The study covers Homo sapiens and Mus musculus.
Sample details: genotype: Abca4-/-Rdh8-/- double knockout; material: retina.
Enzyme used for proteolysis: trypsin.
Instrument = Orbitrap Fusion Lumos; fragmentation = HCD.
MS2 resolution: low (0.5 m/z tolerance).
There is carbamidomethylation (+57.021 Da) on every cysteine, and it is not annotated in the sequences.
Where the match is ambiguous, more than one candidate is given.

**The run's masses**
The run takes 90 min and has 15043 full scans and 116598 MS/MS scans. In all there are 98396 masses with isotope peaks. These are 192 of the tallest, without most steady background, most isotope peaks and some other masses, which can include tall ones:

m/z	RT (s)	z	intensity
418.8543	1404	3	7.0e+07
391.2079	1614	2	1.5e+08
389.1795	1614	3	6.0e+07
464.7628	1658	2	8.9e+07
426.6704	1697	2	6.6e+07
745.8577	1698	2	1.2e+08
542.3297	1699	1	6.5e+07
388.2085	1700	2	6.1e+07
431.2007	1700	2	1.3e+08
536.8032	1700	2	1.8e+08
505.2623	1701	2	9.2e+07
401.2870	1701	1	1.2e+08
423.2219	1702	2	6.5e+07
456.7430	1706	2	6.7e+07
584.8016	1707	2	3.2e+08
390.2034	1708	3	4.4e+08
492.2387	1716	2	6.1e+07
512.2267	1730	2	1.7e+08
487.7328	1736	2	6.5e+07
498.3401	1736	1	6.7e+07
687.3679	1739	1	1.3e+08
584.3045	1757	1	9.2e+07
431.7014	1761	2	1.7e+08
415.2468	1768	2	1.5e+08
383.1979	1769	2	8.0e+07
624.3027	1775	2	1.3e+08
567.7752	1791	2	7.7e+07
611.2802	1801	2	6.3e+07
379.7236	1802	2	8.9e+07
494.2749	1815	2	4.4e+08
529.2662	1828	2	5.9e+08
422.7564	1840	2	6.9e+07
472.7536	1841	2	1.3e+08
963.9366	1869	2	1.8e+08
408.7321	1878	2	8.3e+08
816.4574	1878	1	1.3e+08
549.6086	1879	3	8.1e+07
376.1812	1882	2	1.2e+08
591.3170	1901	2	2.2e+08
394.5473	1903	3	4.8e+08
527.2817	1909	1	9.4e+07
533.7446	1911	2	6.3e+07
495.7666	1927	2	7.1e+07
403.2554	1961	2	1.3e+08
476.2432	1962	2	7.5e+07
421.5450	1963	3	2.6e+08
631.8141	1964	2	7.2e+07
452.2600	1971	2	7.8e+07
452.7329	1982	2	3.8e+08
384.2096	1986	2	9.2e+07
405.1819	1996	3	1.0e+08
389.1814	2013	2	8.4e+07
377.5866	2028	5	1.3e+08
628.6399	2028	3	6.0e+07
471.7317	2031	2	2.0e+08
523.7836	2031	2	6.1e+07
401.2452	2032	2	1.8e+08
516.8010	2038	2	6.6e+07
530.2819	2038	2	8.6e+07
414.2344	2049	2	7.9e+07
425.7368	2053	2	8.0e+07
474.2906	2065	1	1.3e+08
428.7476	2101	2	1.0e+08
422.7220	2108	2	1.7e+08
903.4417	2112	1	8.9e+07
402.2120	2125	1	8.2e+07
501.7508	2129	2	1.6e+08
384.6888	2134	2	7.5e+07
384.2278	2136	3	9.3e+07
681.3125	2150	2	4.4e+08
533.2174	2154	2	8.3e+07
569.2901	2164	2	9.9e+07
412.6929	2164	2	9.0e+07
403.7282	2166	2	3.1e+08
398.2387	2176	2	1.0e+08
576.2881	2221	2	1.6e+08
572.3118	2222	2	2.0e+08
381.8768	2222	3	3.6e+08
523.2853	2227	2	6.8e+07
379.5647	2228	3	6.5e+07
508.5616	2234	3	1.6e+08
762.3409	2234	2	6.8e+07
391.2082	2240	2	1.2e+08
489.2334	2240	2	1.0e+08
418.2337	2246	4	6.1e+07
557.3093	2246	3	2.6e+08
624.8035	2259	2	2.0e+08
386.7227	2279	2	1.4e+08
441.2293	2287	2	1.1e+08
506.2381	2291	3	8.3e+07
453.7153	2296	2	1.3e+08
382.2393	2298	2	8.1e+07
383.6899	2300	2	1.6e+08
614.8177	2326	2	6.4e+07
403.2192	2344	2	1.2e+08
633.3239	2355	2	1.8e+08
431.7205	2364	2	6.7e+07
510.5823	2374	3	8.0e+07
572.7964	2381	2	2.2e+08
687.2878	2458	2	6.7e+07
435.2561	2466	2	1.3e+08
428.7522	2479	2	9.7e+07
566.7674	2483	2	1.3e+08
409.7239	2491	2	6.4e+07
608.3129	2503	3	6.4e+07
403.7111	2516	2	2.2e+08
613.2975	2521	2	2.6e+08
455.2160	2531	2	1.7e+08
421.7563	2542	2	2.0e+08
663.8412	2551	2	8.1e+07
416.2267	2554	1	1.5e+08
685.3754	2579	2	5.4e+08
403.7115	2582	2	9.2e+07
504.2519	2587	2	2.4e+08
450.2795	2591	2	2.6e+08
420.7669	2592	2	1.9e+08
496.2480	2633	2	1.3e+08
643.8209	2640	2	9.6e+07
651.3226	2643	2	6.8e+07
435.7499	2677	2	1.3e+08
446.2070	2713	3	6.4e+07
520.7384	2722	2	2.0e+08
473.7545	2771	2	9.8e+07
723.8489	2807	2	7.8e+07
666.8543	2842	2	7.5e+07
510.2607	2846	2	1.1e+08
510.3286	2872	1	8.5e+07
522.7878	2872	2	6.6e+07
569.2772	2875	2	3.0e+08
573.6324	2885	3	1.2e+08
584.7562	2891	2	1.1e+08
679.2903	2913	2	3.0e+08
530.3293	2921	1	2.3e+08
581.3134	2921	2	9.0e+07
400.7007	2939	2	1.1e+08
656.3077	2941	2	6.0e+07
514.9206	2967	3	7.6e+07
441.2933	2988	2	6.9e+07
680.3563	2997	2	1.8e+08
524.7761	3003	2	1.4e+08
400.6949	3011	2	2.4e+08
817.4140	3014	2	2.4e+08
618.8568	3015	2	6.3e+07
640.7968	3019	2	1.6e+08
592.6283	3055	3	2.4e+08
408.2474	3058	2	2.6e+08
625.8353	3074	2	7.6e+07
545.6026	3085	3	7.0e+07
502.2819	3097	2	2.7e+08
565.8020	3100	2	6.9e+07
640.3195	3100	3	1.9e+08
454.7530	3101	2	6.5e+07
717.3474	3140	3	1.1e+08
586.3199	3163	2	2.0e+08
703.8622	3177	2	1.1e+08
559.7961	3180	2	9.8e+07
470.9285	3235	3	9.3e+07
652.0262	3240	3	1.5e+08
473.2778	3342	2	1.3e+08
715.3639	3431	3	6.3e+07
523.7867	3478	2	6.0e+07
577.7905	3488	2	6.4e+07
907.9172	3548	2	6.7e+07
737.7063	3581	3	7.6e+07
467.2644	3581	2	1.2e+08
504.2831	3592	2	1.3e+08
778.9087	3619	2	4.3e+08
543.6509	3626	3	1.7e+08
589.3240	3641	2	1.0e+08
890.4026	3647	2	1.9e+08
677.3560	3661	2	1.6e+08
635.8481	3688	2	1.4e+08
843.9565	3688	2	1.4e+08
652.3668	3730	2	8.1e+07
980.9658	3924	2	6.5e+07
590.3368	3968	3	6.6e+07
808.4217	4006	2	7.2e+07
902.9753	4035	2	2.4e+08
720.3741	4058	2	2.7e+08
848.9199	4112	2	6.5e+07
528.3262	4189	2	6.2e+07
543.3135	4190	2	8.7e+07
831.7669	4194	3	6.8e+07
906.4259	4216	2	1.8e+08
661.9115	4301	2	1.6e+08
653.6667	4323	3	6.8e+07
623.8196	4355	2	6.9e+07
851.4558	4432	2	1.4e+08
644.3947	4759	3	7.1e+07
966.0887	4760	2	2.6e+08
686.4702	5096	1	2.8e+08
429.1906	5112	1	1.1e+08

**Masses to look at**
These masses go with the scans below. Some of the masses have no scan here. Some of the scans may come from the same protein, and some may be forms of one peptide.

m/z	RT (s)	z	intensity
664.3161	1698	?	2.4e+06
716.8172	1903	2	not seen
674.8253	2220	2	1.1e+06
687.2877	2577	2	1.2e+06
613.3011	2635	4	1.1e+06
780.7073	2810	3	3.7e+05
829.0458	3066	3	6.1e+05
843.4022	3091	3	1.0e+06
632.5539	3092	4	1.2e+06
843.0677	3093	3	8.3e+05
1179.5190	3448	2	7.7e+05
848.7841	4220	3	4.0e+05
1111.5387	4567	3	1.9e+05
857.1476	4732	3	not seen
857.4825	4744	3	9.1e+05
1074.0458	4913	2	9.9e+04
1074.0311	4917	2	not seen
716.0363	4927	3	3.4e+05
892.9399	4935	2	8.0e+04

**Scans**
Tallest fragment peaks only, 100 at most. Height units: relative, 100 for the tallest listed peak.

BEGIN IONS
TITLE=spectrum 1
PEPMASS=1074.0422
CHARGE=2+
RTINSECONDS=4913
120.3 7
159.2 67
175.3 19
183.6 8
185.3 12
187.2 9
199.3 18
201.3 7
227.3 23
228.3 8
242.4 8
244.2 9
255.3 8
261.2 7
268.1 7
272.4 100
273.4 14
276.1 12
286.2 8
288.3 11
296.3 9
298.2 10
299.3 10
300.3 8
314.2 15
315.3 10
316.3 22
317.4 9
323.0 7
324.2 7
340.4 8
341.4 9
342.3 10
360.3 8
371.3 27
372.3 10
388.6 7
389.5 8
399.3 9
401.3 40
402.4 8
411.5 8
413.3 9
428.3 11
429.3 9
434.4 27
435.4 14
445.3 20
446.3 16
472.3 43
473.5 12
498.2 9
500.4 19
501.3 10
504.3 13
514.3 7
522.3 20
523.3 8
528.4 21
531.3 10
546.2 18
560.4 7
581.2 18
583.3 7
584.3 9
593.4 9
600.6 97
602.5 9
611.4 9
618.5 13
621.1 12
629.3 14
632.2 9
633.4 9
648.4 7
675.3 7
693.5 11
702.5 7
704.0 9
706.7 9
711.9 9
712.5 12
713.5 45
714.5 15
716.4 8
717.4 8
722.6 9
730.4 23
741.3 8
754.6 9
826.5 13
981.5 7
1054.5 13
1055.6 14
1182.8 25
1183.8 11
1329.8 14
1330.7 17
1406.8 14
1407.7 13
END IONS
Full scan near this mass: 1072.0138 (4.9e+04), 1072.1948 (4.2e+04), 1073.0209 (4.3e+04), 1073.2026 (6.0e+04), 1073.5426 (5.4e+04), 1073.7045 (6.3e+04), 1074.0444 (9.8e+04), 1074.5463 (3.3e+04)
Assignment: ALWEETSFQLDLLQAEPR selected as M+1 [fairly confident]
From: Phosphoribosylformylglycinamidine synthase (Pfas, Q5SUR0)
Interpreted peaks: 175.3 (y1 +R), 272.4 (y2 +P), 401.3 (y3 +E), 472.3 (y4 +A), 600.6 (y5 +Q), 713.5 (y6 +L), 826.5 (y7 +L), 1182.8 (y10 +QLD), 1329.8 (y11 +F), 981.5 (y16^2), 185.3 (b2 +AL), 371.3 (b3 +W), 500.4 (b4 +E), 629.3 (b5 +E), 730.4 (b6 +T), 255.3 (y2-NH3), 611.4 (b5-H2O), 712.5 (b6-H2O), 702.5 (a6), 120.3 (Imm-F), 159.2 (Imm-W), 372.3 (b3 13C), 402.4 (y3 13C), 473.5 (y4 13C), 714.5 (y6 13C), 1183.8 (y10 13C)

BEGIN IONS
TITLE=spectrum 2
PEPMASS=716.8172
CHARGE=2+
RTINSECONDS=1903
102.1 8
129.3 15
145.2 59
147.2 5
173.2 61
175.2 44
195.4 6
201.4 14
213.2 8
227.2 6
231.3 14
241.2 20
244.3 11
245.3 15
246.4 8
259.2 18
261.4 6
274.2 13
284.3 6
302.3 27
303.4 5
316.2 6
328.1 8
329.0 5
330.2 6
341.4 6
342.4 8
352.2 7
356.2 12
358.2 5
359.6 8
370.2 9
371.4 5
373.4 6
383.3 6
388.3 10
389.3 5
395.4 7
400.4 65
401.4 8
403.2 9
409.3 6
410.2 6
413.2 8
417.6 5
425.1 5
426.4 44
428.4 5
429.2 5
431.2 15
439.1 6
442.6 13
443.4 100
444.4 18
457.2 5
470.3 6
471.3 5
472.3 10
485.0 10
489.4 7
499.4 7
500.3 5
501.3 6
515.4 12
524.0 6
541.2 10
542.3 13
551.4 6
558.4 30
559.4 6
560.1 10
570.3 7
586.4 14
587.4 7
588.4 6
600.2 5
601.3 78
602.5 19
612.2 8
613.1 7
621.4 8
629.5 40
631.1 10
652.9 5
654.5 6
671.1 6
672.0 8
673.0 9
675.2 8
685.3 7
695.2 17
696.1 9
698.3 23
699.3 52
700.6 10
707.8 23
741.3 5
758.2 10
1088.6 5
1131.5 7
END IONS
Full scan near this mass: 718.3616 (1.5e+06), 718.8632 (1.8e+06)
Assignment: unidentified

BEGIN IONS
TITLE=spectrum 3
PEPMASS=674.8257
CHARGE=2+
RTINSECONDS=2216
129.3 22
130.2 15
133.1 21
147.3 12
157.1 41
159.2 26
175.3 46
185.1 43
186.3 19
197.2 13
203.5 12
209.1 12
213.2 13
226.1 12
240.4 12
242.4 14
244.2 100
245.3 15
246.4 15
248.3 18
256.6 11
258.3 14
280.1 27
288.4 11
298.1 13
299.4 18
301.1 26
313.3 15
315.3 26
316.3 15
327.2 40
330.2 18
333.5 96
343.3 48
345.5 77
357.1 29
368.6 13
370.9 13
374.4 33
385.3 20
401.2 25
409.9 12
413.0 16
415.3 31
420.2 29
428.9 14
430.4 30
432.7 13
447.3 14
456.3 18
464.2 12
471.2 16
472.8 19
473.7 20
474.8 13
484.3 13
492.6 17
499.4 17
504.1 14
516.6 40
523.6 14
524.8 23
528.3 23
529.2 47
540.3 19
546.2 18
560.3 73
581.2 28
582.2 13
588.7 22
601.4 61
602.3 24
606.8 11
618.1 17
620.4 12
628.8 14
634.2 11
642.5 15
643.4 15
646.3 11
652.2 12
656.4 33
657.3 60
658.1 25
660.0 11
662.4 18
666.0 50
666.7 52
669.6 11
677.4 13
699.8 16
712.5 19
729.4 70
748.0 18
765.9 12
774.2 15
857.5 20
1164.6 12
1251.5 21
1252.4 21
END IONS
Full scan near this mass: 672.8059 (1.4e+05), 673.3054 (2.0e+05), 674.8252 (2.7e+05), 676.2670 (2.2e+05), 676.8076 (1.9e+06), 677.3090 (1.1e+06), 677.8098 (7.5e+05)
Assignment: PSCFQQQQGLR [confident]
From: Phosphoribosylformylglycinamidine synthase (Pfas, Q5SUR0)
Interpreted peaks: 175.3 (y1 +R), 288.4 (y2 +L), 345.5 (y3 +G), 601.4 (y5 +QQ), 729.4 (y6 +Q), 857.5 (y7 +Q), 1164.6 (y9 +CF), 1251.5 (y10 +S), 185.1 (b2 +PS), 620.4 (b5 +CFQ), 157.1 (a2), 327.2 (b3-H2O or y3-H2O), 666.0 (p-H2O^2), 666.7 (p-NH3^2)

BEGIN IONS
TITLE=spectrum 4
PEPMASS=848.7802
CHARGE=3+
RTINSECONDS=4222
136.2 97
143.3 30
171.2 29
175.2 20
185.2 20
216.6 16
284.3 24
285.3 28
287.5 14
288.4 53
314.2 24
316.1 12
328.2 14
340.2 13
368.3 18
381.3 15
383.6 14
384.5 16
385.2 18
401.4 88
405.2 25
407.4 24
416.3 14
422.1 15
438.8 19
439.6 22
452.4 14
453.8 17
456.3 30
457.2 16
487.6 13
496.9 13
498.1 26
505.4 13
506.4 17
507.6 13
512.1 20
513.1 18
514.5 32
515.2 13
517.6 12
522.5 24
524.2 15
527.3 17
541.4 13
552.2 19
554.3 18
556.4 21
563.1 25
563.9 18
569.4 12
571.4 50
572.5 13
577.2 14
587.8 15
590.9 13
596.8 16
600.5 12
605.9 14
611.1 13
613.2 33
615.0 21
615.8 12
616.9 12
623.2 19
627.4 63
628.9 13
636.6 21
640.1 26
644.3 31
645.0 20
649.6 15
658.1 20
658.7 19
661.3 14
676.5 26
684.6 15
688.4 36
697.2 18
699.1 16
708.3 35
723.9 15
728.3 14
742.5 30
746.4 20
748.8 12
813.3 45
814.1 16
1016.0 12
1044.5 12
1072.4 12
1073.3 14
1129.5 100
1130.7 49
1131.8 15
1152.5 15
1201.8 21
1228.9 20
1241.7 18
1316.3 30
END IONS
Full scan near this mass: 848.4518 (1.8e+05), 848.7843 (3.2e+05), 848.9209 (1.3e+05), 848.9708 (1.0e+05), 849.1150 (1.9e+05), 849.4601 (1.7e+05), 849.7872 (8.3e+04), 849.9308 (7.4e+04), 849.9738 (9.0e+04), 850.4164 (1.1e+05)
Assignment: AAGIIHLGATSCYVGDNTDLIILR selected as M+1 [tentative]; AAGIIHLGATSCYVGDN[+0.9840]TDLIILR [doubtful]
A deamidated peptide is hard to tell from a heavier isotope of the unmodified one.
From: Adenylosuccinate lyase (Adsl, P54822), if the peptide is right
Interpreted peaks (best match): 175.2 (y1 +R), 288.4 (y2 +L), 401.4 (y3 +I), 514.5 (y4 +I), 627.4 (y5 +L), 742.5 (y6 +D), 1129.5 (y10), 1228.9 (y11 +V), 143.3 (b2 +AA), 676.5 (b7), 496.9 (b11^2), 658.7 (b13^2 +CY), 708.3 (b14^2 +V), 1072.4 (b21^2 or y9), 136.2 (Imm-Y)

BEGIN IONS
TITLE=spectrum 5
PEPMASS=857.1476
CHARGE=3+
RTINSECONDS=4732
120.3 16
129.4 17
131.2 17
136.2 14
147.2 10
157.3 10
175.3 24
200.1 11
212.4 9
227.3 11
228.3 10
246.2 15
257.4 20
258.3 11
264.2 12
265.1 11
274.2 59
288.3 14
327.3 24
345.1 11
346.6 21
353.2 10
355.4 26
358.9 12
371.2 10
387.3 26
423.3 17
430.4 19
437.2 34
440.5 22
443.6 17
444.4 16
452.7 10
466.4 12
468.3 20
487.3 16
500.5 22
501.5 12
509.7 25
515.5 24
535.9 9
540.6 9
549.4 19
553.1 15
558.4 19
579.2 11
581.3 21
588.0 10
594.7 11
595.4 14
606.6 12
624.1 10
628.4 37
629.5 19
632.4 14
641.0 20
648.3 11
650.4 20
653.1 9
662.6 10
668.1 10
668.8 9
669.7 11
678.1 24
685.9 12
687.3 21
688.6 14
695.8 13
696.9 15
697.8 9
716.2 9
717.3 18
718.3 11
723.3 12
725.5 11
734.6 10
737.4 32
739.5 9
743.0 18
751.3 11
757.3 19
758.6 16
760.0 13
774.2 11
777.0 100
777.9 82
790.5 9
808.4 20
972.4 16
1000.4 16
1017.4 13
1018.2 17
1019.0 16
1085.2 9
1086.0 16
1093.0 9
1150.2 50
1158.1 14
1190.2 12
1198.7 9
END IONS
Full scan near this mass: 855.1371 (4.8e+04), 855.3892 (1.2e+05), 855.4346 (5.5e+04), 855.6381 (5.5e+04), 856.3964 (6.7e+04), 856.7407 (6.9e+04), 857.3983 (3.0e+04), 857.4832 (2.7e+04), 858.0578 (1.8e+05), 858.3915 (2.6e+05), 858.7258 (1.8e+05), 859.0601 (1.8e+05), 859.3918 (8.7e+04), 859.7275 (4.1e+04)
Assignment: QQLNIHGLLPPCIISQELQVLR [confident]
From: NADP-dependent malic enzyme (Me1, P06801)
Interpreted peaks: 175.3 (y1 +R), 288.3 (y2 +L), 387.3 (y3 +V), 515.5 (y4 +Q), 628.4 (y5 +L), 777.0 (y13^2), 606.6 (b11^2), 743.0 (b13^2 +CI), 466.4 (b4-H2O), 1198.7 (y10 or b21^2), 629.5 (y5 13C)

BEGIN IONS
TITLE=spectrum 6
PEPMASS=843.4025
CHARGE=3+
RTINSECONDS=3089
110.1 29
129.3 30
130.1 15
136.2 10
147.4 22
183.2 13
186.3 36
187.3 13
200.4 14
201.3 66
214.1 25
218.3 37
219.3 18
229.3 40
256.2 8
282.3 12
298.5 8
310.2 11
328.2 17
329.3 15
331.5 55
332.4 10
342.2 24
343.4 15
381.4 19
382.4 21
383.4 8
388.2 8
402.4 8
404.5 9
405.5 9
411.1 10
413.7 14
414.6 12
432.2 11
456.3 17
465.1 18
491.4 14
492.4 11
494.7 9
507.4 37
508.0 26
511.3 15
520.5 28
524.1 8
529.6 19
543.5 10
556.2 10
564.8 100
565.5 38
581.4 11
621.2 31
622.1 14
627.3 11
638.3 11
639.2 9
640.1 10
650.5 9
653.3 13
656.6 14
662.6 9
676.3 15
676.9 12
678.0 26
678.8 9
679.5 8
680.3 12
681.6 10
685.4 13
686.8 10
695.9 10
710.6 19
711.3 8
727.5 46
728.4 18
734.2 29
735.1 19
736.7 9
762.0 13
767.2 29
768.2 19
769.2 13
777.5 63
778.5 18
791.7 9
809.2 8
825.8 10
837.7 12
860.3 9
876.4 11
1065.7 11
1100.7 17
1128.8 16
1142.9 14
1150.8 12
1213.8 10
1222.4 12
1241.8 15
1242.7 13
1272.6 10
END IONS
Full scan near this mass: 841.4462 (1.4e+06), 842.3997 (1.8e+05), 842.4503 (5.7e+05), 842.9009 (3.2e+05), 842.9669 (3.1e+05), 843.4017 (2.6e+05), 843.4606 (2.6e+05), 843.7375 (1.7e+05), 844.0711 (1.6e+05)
Assignment: EVVAGSHELGQDYEHVTMLQER selected as M+1 [fairly confident]
From: Spectrin beta chain, non-erythrocytic 1 (Sptbn1, Q62261)
Interpreted peaks: 432.2 (y3 +QER), 676.3 (y5 +ML), 777.5 (y6 +T), 876.4 (y7 +V), 507.4 (y8^2 +H), 860.3 (y14^2), 1100.7 (y19^2), 229.3 (b2 +EV), 328.2 (b3 +V), 456.3 (b5 +AG), 680.3 (b7 +SH), 1222.4 (b12), 310.2 (b3-H2O), 201.3 (a2), 110.1 (Imm-H), 136.2 (Imm-Y), 778.5 (y6 13C)

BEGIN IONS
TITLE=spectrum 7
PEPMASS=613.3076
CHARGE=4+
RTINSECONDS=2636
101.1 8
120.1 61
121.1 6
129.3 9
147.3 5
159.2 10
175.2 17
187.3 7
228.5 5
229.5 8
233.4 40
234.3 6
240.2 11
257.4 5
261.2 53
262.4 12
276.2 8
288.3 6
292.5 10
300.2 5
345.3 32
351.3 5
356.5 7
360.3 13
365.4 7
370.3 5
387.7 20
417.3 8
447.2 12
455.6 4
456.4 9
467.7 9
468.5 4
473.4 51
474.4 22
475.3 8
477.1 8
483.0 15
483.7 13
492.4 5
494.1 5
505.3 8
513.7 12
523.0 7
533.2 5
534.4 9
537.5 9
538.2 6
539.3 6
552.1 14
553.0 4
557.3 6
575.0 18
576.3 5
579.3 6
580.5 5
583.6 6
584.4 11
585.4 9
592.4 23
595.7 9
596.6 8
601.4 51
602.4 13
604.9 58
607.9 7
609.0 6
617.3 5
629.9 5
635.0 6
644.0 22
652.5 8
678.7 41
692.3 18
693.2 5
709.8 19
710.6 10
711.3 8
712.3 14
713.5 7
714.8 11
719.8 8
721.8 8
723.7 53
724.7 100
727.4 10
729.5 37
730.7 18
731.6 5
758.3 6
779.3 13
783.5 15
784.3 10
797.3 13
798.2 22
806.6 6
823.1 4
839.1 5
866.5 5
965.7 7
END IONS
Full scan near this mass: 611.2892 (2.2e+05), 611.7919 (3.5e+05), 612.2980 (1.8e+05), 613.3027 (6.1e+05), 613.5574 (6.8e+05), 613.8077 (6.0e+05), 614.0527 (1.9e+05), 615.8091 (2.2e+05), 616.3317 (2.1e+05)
Against scan 3, this peptide measures about 1101.56 Da heavier. Recurring here: scan 3's y1, y2, y3, y5 and y6.
Assignment: FLRPEDSTRPSCFQQQQGLR [confident]
From: Phosphoribosylformylglycinamidine synthase (Pfas, Q5SUR0)
Interpreted peaks: 175.2 (y1 +R), 288.3 (y2 +L), 345.3 (y3 +G), 473.4 (y4 +Q), 601.4 (y5 +Q), 729.5 (y6 +Q), 678.7 (y17^3), 261.2 (b2 +FL), 417.3 (b3 +R), 758.3 (b6 +PED), 552.1 (b9^2 +STR), 644.0 (b11^2 +PS), 723.7 (b12^2 +C), 797.3 (b13^2 +F), 575.0 (b14^3 +Q), 456.4 (y4-NH3), 584.4 (y5-NH3), 233.4 (a2), 120.1 (Imm-F), 474.4 (y4 13C), 602.4 (y5 13C)

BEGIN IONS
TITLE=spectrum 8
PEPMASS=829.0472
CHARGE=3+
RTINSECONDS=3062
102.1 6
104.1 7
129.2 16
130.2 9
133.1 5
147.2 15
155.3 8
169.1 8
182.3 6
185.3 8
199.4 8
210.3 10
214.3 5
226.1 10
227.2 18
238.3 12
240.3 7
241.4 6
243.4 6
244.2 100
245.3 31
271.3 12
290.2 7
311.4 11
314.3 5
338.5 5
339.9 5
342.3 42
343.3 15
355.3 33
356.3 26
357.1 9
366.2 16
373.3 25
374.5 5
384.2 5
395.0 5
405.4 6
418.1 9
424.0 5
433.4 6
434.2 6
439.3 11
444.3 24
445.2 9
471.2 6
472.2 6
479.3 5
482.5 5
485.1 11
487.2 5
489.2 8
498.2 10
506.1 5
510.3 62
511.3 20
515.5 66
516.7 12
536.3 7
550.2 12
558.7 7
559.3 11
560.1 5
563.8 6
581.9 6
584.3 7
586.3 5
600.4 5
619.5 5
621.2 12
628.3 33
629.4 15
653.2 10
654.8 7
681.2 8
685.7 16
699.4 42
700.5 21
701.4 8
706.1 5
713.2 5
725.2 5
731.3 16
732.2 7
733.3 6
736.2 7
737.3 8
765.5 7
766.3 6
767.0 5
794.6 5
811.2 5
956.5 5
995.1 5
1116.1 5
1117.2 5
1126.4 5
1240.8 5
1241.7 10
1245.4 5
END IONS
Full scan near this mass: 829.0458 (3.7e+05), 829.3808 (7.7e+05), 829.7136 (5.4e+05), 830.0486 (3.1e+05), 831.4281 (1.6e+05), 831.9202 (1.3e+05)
Assignment: KAAAPAPEEEMDECEQALAAEPK [confident]
From: Elongation factor 1-gamma (Eef1g, Q9D8N0)
Interpreted peaks: 147.2 (y1 +K), 244.2 (y2 +P), 373.3 (y3 +E), 444.3 (y4 +A), 515.5 (y5 +A), 628.3 (y6 +L), 699.4 (y7 +A), 956.5 (y9 +EQ), 811.2 (y14^2), 271.3 (b3 +KAA), 342.3 (b4 +A), 439.3 (b5 +P), 510.3 (b6 +A), 1240.8 (b12), 621.2 (b12^2), 685.7 (b13^2 +E), 765.5 (b14^2 +C), 129.2 (y1-H2O), 226.1 (y2-H2O), 227.2 (y2-NH3), 355.3 (y3-H2O), 182.3 (b2-H2O), 104.1 (Imm-M), 445.2 (y4 13C), 511.3 (b6 13C), 516.7 (y5 13C), 629.4 (y6 13C), 700.5 (y7 13C)

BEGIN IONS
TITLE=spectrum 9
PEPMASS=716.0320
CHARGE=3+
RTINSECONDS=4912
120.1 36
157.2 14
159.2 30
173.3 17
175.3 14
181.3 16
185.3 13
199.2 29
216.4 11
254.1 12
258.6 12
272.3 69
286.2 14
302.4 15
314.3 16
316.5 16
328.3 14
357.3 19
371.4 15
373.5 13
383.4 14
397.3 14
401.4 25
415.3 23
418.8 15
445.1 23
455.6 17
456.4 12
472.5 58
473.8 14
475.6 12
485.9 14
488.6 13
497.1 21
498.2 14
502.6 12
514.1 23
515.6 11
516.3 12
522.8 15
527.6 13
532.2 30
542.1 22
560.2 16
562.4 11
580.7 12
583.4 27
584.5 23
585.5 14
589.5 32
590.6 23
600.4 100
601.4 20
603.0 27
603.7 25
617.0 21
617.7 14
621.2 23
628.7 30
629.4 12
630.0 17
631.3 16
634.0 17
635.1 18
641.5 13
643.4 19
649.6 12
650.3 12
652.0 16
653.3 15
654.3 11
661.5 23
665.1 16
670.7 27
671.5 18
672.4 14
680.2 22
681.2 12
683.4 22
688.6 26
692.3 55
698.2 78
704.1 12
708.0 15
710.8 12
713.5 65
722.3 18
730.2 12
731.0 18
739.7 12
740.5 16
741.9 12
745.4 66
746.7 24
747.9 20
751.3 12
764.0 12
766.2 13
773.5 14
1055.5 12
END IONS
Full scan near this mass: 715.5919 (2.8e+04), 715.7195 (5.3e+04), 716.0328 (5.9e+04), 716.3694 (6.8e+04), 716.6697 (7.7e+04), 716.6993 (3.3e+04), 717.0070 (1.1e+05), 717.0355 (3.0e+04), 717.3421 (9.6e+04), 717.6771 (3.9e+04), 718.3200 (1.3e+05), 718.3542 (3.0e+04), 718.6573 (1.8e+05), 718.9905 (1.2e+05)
Assignment: ALWEETSFQLDLLQAEPR [confident]
From: Phosphoribosylformylglycinamidine synthase (Pfas, Q5SUR0)
Interpreted peaks: 175.3 (y1 +R), 272.3 (y2 +P), 401.4 (y3 +E), 472.5 (y4 +A), 600.4 (y5 +Q), 713.5 (y6 +L), 185.3 (b2 +AL), 371.4 (b3 +W), 629.4 (b5 +EE), 603.7 (b10^2), 157.2 (a2 or y1-H2O), 120.1 (Imm-F), 159.2 (Imm-W), 601.4 (y5 13C)

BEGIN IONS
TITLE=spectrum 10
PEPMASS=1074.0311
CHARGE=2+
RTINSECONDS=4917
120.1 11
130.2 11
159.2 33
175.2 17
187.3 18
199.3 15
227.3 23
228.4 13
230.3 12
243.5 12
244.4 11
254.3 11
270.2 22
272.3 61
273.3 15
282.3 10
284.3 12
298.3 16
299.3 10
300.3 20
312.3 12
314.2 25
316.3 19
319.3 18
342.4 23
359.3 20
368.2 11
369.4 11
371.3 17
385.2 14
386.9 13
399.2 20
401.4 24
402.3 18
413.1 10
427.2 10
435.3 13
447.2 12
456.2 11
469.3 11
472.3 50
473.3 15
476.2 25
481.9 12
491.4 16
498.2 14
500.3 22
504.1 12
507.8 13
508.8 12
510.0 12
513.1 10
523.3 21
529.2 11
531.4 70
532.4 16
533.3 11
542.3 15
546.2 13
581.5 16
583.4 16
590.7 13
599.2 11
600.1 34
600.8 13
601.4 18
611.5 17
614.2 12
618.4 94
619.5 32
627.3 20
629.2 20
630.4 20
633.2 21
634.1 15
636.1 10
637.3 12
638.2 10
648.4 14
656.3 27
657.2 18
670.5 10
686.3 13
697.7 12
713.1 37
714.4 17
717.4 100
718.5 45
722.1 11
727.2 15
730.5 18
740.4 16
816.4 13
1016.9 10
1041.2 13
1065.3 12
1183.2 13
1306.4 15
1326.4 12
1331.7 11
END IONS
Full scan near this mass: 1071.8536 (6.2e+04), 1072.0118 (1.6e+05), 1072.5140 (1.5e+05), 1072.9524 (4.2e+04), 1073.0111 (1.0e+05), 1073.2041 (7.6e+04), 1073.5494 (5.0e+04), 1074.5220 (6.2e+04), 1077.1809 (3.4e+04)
Assignment: ALWEETSFQLDLLQ[+0.9840]AEPR [doubtful]; ALWEETSFQ[+0.9840]LDLLQAEPR [doubtful]
The doubt is over which residue is modified.
From: Phosphoribosylformylglycinamidine synthase (Pfas, Q5SUR0), if the peptide is right
Interpreted peaks (best match): 175.2 (y1 +R), 272.3 (y2 +P), 401.4 (y3 +E), 472.3 (y4 +A), 601.4 (y5 +Q[+0.9840]), 371.3 (b3 +ALW), 500.3 (b4 +E), 629.2 (b5 +E), 730.5 (b6 +T), 254.3 (y2-H2O), 611.5 (b5-H2O), 1065.3 (p-H2O^2), 120.1 (Imm-F), 159.2 (Imm-W), 473.3 (y4 13C)

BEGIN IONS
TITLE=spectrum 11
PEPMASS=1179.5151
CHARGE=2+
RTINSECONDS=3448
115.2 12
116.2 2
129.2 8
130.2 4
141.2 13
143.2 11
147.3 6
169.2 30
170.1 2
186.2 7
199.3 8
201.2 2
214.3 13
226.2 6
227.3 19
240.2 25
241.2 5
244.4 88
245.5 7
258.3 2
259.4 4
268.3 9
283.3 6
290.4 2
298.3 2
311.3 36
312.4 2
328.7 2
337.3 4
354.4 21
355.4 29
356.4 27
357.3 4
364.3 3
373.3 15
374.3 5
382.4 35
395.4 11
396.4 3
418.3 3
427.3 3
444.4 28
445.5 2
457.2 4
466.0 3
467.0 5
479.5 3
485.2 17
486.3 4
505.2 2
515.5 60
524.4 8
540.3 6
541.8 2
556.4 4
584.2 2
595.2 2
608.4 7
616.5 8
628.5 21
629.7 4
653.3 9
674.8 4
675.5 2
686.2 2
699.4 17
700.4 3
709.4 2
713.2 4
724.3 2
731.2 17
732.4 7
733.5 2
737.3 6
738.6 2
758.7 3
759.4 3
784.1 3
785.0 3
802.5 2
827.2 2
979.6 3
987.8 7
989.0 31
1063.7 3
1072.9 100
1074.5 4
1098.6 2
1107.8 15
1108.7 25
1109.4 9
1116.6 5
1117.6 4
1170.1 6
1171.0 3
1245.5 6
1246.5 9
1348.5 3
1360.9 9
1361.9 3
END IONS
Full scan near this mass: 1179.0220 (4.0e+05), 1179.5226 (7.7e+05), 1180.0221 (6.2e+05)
Assignment: AAAPAPEEEMDECEQALAAEPK selected as M+1 [leaning]; AAAPAPEEEMDECEQ[+0.9840]ALAAEPK [doubtful]
A deamidated peptide is hard to tell from a heavier isotope of the unmodified one.
From: Elongation factor 1-gamma (Eef1g, Q9D8N0), if the peptide is right
Interpreted peaks (best match): 147.3 (y1 +K), 244.4 (y2 +P), 373.3 (y3 +E), 444.4 (y4 +A), 515.5 (y5 +A), 628.5 (y6 +L), 699.4 (y7 +A), 1116.6 (y10 +CEQ), 1360.9 (y12 +DE), 1072.9 (y19^2), 143.2 (b2 +AA), 214.3 (b3 +A), 311.3 (b4 +P), 382.4 (b5 +A), 479.5 (b6 +P), 608.4 (b7 +E), 129.2 (y1-H2O), 226.2 (y2-H2O), 227.3 (y2-NH3), 355.4 (y3-H2O), 427.3 (y4-NH3), 364.3 (b5-H2O), 115.2 (a2), 186.2 (a3), 283.3 (a4), 354.4 (a5), 374.3 (y3 13C), 445.5 (y4 13C), 629.7 (y6 13C), 700.4 (y7 13C), 1117.6 (y10 13C), 1361.9 (y12 13C)

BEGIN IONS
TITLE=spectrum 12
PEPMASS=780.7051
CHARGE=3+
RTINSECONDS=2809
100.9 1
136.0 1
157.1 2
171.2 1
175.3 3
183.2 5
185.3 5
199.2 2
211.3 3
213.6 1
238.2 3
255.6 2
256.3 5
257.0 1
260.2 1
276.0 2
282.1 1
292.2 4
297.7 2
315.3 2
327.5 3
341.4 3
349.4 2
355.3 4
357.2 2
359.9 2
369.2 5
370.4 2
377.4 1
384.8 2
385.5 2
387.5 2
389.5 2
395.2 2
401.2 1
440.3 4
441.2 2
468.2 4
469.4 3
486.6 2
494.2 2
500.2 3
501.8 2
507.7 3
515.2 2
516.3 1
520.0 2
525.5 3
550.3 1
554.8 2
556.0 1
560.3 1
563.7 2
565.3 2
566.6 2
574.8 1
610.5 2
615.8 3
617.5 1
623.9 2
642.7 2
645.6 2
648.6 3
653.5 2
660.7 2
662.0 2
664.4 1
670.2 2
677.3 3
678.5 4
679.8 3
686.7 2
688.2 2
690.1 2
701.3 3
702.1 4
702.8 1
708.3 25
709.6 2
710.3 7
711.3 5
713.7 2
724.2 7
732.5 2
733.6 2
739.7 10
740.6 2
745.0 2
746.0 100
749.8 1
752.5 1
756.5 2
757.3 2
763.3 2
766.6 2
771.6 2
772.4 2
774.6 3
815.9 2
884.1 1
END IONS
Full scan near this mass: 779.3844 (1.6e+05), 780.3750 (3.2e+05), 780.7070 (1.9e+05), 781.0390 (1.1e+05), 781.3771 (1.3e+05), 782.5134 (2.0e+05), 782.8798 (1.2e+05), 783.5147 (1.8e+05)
Assignment: QAGLLAVMAQM[+15.9949]GCYVPAEVCR [doubtful]; QAGLLAVM[+15.9949]AQMGCYVPAEVCR [doubtful]
The doubt is over which residue is modified.
From: DNA mismatch repair protein Msh6 (MSH6, P52701, Homo sapiens), if the peptide is right
Interpreted peaks (best match): 653.5 (b7)

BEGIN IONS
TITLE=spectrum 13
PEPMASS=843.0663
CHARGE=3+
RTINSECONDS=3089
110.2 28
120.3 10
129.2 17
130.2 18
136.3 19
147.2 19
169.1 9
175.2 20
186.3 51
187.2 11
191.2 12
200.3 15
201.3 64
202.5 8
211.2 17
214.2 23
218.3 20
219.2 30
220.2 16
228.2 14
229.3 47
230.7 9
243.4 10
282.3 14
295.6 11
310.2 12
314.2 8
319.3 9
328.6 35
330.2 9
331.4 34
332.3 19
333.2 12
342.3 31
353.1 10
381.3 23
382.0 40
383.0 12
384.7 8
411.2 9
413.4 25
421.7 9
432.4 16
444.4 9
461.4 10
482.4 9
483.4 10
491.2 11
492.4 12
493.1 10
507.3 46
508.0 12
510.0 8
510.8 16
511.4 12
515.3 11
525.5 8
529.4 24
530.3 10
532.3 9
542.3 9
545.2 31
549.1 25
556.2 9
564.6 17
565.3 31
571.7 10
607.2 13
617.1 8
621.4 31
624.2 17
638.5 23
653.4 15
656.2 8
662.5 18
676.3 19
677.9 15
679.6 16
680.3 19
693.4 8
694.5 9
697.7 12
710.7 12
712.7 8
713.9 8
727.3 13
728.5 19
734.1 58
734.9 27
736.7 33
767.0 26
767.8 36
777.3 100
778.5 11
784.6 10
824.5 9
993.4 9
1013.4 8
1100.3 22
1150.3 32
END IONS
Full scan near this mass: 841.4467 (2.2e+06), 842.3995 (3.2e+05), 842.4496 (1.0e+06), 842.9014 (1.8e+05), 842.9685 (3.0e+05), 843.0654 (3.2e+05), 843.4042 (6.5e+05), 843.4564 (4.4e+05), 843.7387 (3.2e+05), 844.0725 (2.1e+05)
Assignment: EVVAGSHELGQDYEHVTMLQER [confident]
From: Spectrin beta chain, non-erythrocytic 1 (Sptbn1, Q62261)
Interpreted peaks: 175.2 (y1 +R), 432.4 (y3 +QE), 545.2 (y4 +L), 676.3 (y5 +M), 777.3 (y6 +T), 507.3 (y8^2 +HV), 734.1 (y19^3), 1150.3 (y20^2 +V), 229.3 (b2 +EV), 680.3 (b7), 693.4 (b13^2), 211.2 (b2-H2O), 381.3 (b4-H2O), 201.3 (a2), 662.5 (b7-H2O or y16^3), 110.2 (Imm-H), 136.3 (Imm-Y)

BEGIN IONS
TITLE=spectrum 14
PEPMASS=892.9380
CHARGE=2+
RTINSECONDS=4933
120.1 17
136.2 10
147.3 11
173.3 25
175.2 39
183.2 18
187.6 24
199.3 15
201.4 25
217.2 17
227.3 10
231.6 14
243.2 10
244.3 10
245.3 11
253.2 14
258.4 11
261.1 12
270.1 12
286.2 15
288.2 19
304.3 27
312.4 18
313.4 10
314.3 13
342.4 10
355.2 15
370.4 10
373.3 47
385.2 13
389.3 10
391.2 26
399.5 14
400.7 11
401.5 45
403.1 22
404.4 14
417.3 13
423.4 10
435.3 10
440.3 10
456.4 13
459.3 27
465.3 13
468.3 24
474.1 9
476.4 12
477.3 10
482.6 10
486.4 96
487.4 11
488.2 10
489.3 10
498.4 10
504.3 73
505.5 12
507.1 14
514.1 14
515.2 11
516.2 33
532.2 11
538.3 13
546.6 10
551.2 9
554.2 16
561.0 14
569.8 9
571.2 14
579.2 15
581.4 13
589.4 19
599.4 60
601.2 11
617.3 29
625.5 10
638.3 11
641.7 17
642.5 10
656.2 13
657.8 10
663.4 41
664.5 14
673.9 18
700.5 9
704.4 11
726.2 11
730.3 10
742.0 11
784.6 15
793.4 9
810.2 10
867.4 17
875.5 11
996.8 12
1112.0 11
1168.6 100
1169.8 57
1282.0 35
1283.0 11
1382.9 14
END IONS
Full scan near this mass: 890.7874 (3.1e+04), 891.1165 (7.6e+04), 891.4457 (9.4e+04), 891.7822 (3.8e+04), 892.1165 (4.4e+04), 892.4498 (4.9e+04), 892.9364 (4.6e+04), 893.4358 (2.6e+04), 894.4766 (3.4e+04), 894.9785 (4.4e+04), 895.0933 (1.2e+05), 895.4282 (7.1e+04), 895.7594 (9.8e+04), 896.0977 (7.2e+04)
Assignment: ISSDTIGDEGFFDLLR [confident]
From: G-protein-signaling modulator 2 (Gpsm2, Q8VDU0)
Interpreted peaks: 175.2 (y1 +R), 401.5 (y3 +LL), 516.2 (y4 +D), 663.4 (y5 +F), 1168.6 (y10), 403.1 (b4), 504.3 (b5 +T), 617.3 (b6 +I), 498.4 (y4-H2O), 183.2 (b2-H2O), 385.2 (b4-H2O), 486.4 (b5-H2O), 599.4 (b6-H2O), 589.4 (a6), 288.2 (b3 or y2), 120.1 (Imm-F), 487.4 (b5-H2O 13C), 505.5 (b5 13C), 664.5 (y5 13C), 1169.8 (y10 13C)

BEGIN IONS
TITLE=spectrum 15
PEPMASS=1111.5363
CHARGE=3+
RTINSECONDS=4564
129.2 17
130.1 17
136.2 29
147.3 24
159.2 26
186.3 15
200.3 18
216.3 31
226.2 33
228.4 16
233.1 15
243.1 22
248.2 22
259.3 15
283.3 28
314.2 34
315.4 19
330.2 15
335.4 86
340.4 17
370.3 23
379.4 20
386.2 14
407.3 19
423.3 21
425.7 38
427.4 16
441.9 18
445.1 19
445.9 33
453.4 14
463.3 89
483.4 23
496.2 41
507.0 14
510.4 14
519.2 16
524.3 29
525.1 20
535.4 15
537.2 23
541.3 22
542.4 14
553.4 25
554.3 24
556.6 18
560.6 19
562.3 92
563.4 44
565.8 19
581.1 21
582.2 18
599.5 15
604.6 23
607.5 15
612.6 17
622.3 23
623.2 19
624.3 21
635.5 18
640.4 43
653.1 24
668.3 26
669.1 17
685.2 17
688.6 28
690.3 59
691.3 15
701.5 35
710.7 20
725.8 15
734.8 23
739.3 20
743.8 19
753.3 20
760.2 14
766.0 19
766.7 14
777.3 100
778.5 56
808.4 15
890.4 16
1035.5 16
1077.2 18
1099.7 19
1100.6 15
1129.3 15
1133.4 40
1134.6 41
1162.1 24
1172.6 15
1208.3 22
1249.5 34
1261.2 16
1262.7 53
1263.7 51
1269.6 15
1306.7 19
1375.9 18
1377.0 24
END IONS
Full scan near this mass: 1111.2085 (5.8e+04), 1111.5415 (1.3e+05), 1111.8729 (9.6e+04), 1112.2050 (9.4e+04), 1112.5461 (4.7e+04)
Assignment: EASHAGSWYTASGPQLNAQLEGWLSQVQSTK selected as M+1 [tentative]; EASHAGSWYTASGPQLN[+0.9840]AQLEGWLSQVQSTK [doubtful]; EASHAGSWYTASGPQLNAQ[+0.9840]LEGWLSQVQSTK [doubtful]; EASHAGSWYTASGPQ[+0.9840]LNAQLEGWLSQVQSTK [doubtful]
From: Protein MEMO1 (Memo1, Q91VH6)
Interpreted peaks (best match): 147.3 (y1 +K), 248.2 (y2 +T), 335.4 (y3 +S), 463.3 (y4 +Q), 562.3 (y5 +V), 690.3 (y6 +Q), 777.3 (y7 +S), 890.4 (y8 +L), 445.9 (y8^2), 1133.4 (y10 +GW), 1262.7 (y11 +E), 688.6 (y12^2 +L), 496.2 (b5), 553.4 (b6 +G), 640.4 (b7 +S), 766.0 (b15^2), 1035.5 (b20^2), 129.2 (y1-H2O), 130.1 (y1-NH3), 622.3 (b7-H2O), 808.4 (b8-H2O), 136.2 (Imm-Y), 159.2 (Imm-W), 563.4 (y5 13C), 691.3 (y6 13C), 1263.7 (y11 13C)

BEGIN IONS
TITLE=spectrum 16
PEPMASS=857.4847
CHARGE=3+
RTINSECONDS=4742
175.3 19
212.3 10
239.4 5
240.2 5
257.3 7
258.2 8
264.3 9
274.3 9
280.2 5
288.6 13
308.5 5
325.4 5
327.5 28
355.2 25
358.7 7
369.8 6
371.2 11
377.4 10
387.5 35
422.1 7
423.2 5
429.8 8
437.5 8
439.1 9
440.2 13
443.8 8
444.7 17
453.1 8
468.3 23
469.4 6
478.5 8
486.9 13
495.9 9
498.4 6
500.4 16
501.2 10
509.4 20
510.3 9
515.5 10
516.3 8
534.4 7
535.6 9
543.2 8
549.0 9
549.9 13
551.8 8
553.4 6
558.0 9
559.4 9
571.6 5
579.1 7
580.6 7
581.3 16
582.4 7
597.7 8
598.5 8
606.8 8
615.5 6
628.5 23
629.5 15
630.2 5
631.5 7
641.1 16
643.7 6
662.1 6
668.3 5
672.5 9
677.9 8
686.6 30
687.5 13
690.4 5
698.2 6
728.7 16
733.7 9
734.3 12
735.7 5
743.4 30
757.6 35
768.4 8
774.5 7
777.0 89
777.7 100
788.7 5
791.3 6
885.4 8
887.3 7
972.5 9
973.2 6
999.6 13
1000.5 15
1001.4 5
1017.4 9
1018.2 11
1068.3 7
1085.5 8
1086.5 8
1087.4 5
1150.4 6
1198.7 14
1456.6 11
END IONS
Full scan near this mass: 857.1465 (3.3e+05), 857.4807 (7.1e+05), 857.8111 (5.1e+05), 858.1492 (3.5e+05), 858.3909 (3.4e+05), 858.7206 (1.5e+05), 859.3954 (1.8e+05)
Assignment: QQLNIHGLLPPCIISQELQVLR selected as M+1 [fairly confident]
From: NADP-dependent malic enzyme (Me1, P06801)
Interpreted peaks: 175.3 (y1 +R), 288.6 (y2 +L), 387.5 (y3 +V), 515.5 (y4 +Q), 628.5 (y5 +L), 757.6 (y6 +E), 972.5 (y8 +SQ), 728.7 (y12^2), 777.0 (y13^2 +P), 257.3 (b2 +QQ), 453.1 (b8^2), 509.4 (b9^2 +L), 558.0 (b10^2 +P), 606.8 (b11^2 +P), 686.6 (b12^2 +C), 743.4 (b13^2 +I), 498.4 (y4-NH3), 580.6 (b5-NH3), 774.5 (b7-NH3), 1198.7 (b21^2 or y10)

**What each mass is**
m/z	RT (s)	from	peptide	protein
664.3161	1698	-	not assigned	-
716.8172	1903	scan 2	not assigned	-
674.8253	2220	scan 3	PSCFQQQQGLR	Pfas
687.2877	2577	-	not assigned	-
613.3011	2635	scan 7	FLRPEDSTRPSCFQQQQGLR	Pfas
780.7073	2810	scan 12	QAGLLAVMAQM[+15.9949]GCYVPAEVCR (only a guess)	MSH6, if the peptide is right
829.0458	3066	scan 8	KAAAPAPEEEMDECEQALAAEPK	Eef1g
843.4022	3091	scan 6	EVVAGSHELGQDYEHVTMLQER selected as M+1	Sptbn1
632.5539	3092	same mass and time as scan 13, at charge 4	EVVAGSHELGQDYEHVTMLQER	Sptbn1
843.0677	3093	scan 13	EVVAGSHELGQDYEHVTMLQER	Sptbn1
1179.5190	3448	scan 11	AAAPAPEEEMDECEQALAAEPK selected as M+1 (uncertain)	Eef1g, if the peptide is right
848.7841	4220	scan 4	AAGIIHLGATSCYVGDNTDLIILR selected as M+1 (uncertain)	Adsl, if the peptide is right
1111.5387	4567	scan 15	EASHAGSWYTASGPQLNAQLEGWLSQVQSTK selected as M+1 (modification uncertain)	Memo1
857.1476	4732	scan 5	QQLNIHGLLPPCIISQELQVLR	Me1
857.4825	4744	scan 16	QQLNIHGLLPPCIISQELQVLR selected as M+1	Me1
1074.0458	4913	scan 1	ALWEETSFQLDLLQAEPR selected as M+1	Pfas
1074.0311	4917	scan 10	ALWEETSFQLDLLQ[+0.9840]AEPR (only a guess)	Pfas, if the peptide is right
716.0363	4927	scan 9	ALWEETSFQLDLLQAEPR	Pfas
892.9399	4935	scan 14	ISSDTIGDEGFFDLLR	Gpsm2

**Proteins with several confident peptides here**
- Scans 1, 3, 7 and 9: 3 peptides of Phosphoribosylformylglycinamidine synthase (Pfas, Q5SUR0). These scans cover residues 283-302 and 1008-1025 of its 1337 residues. Scan 10 may belong here too.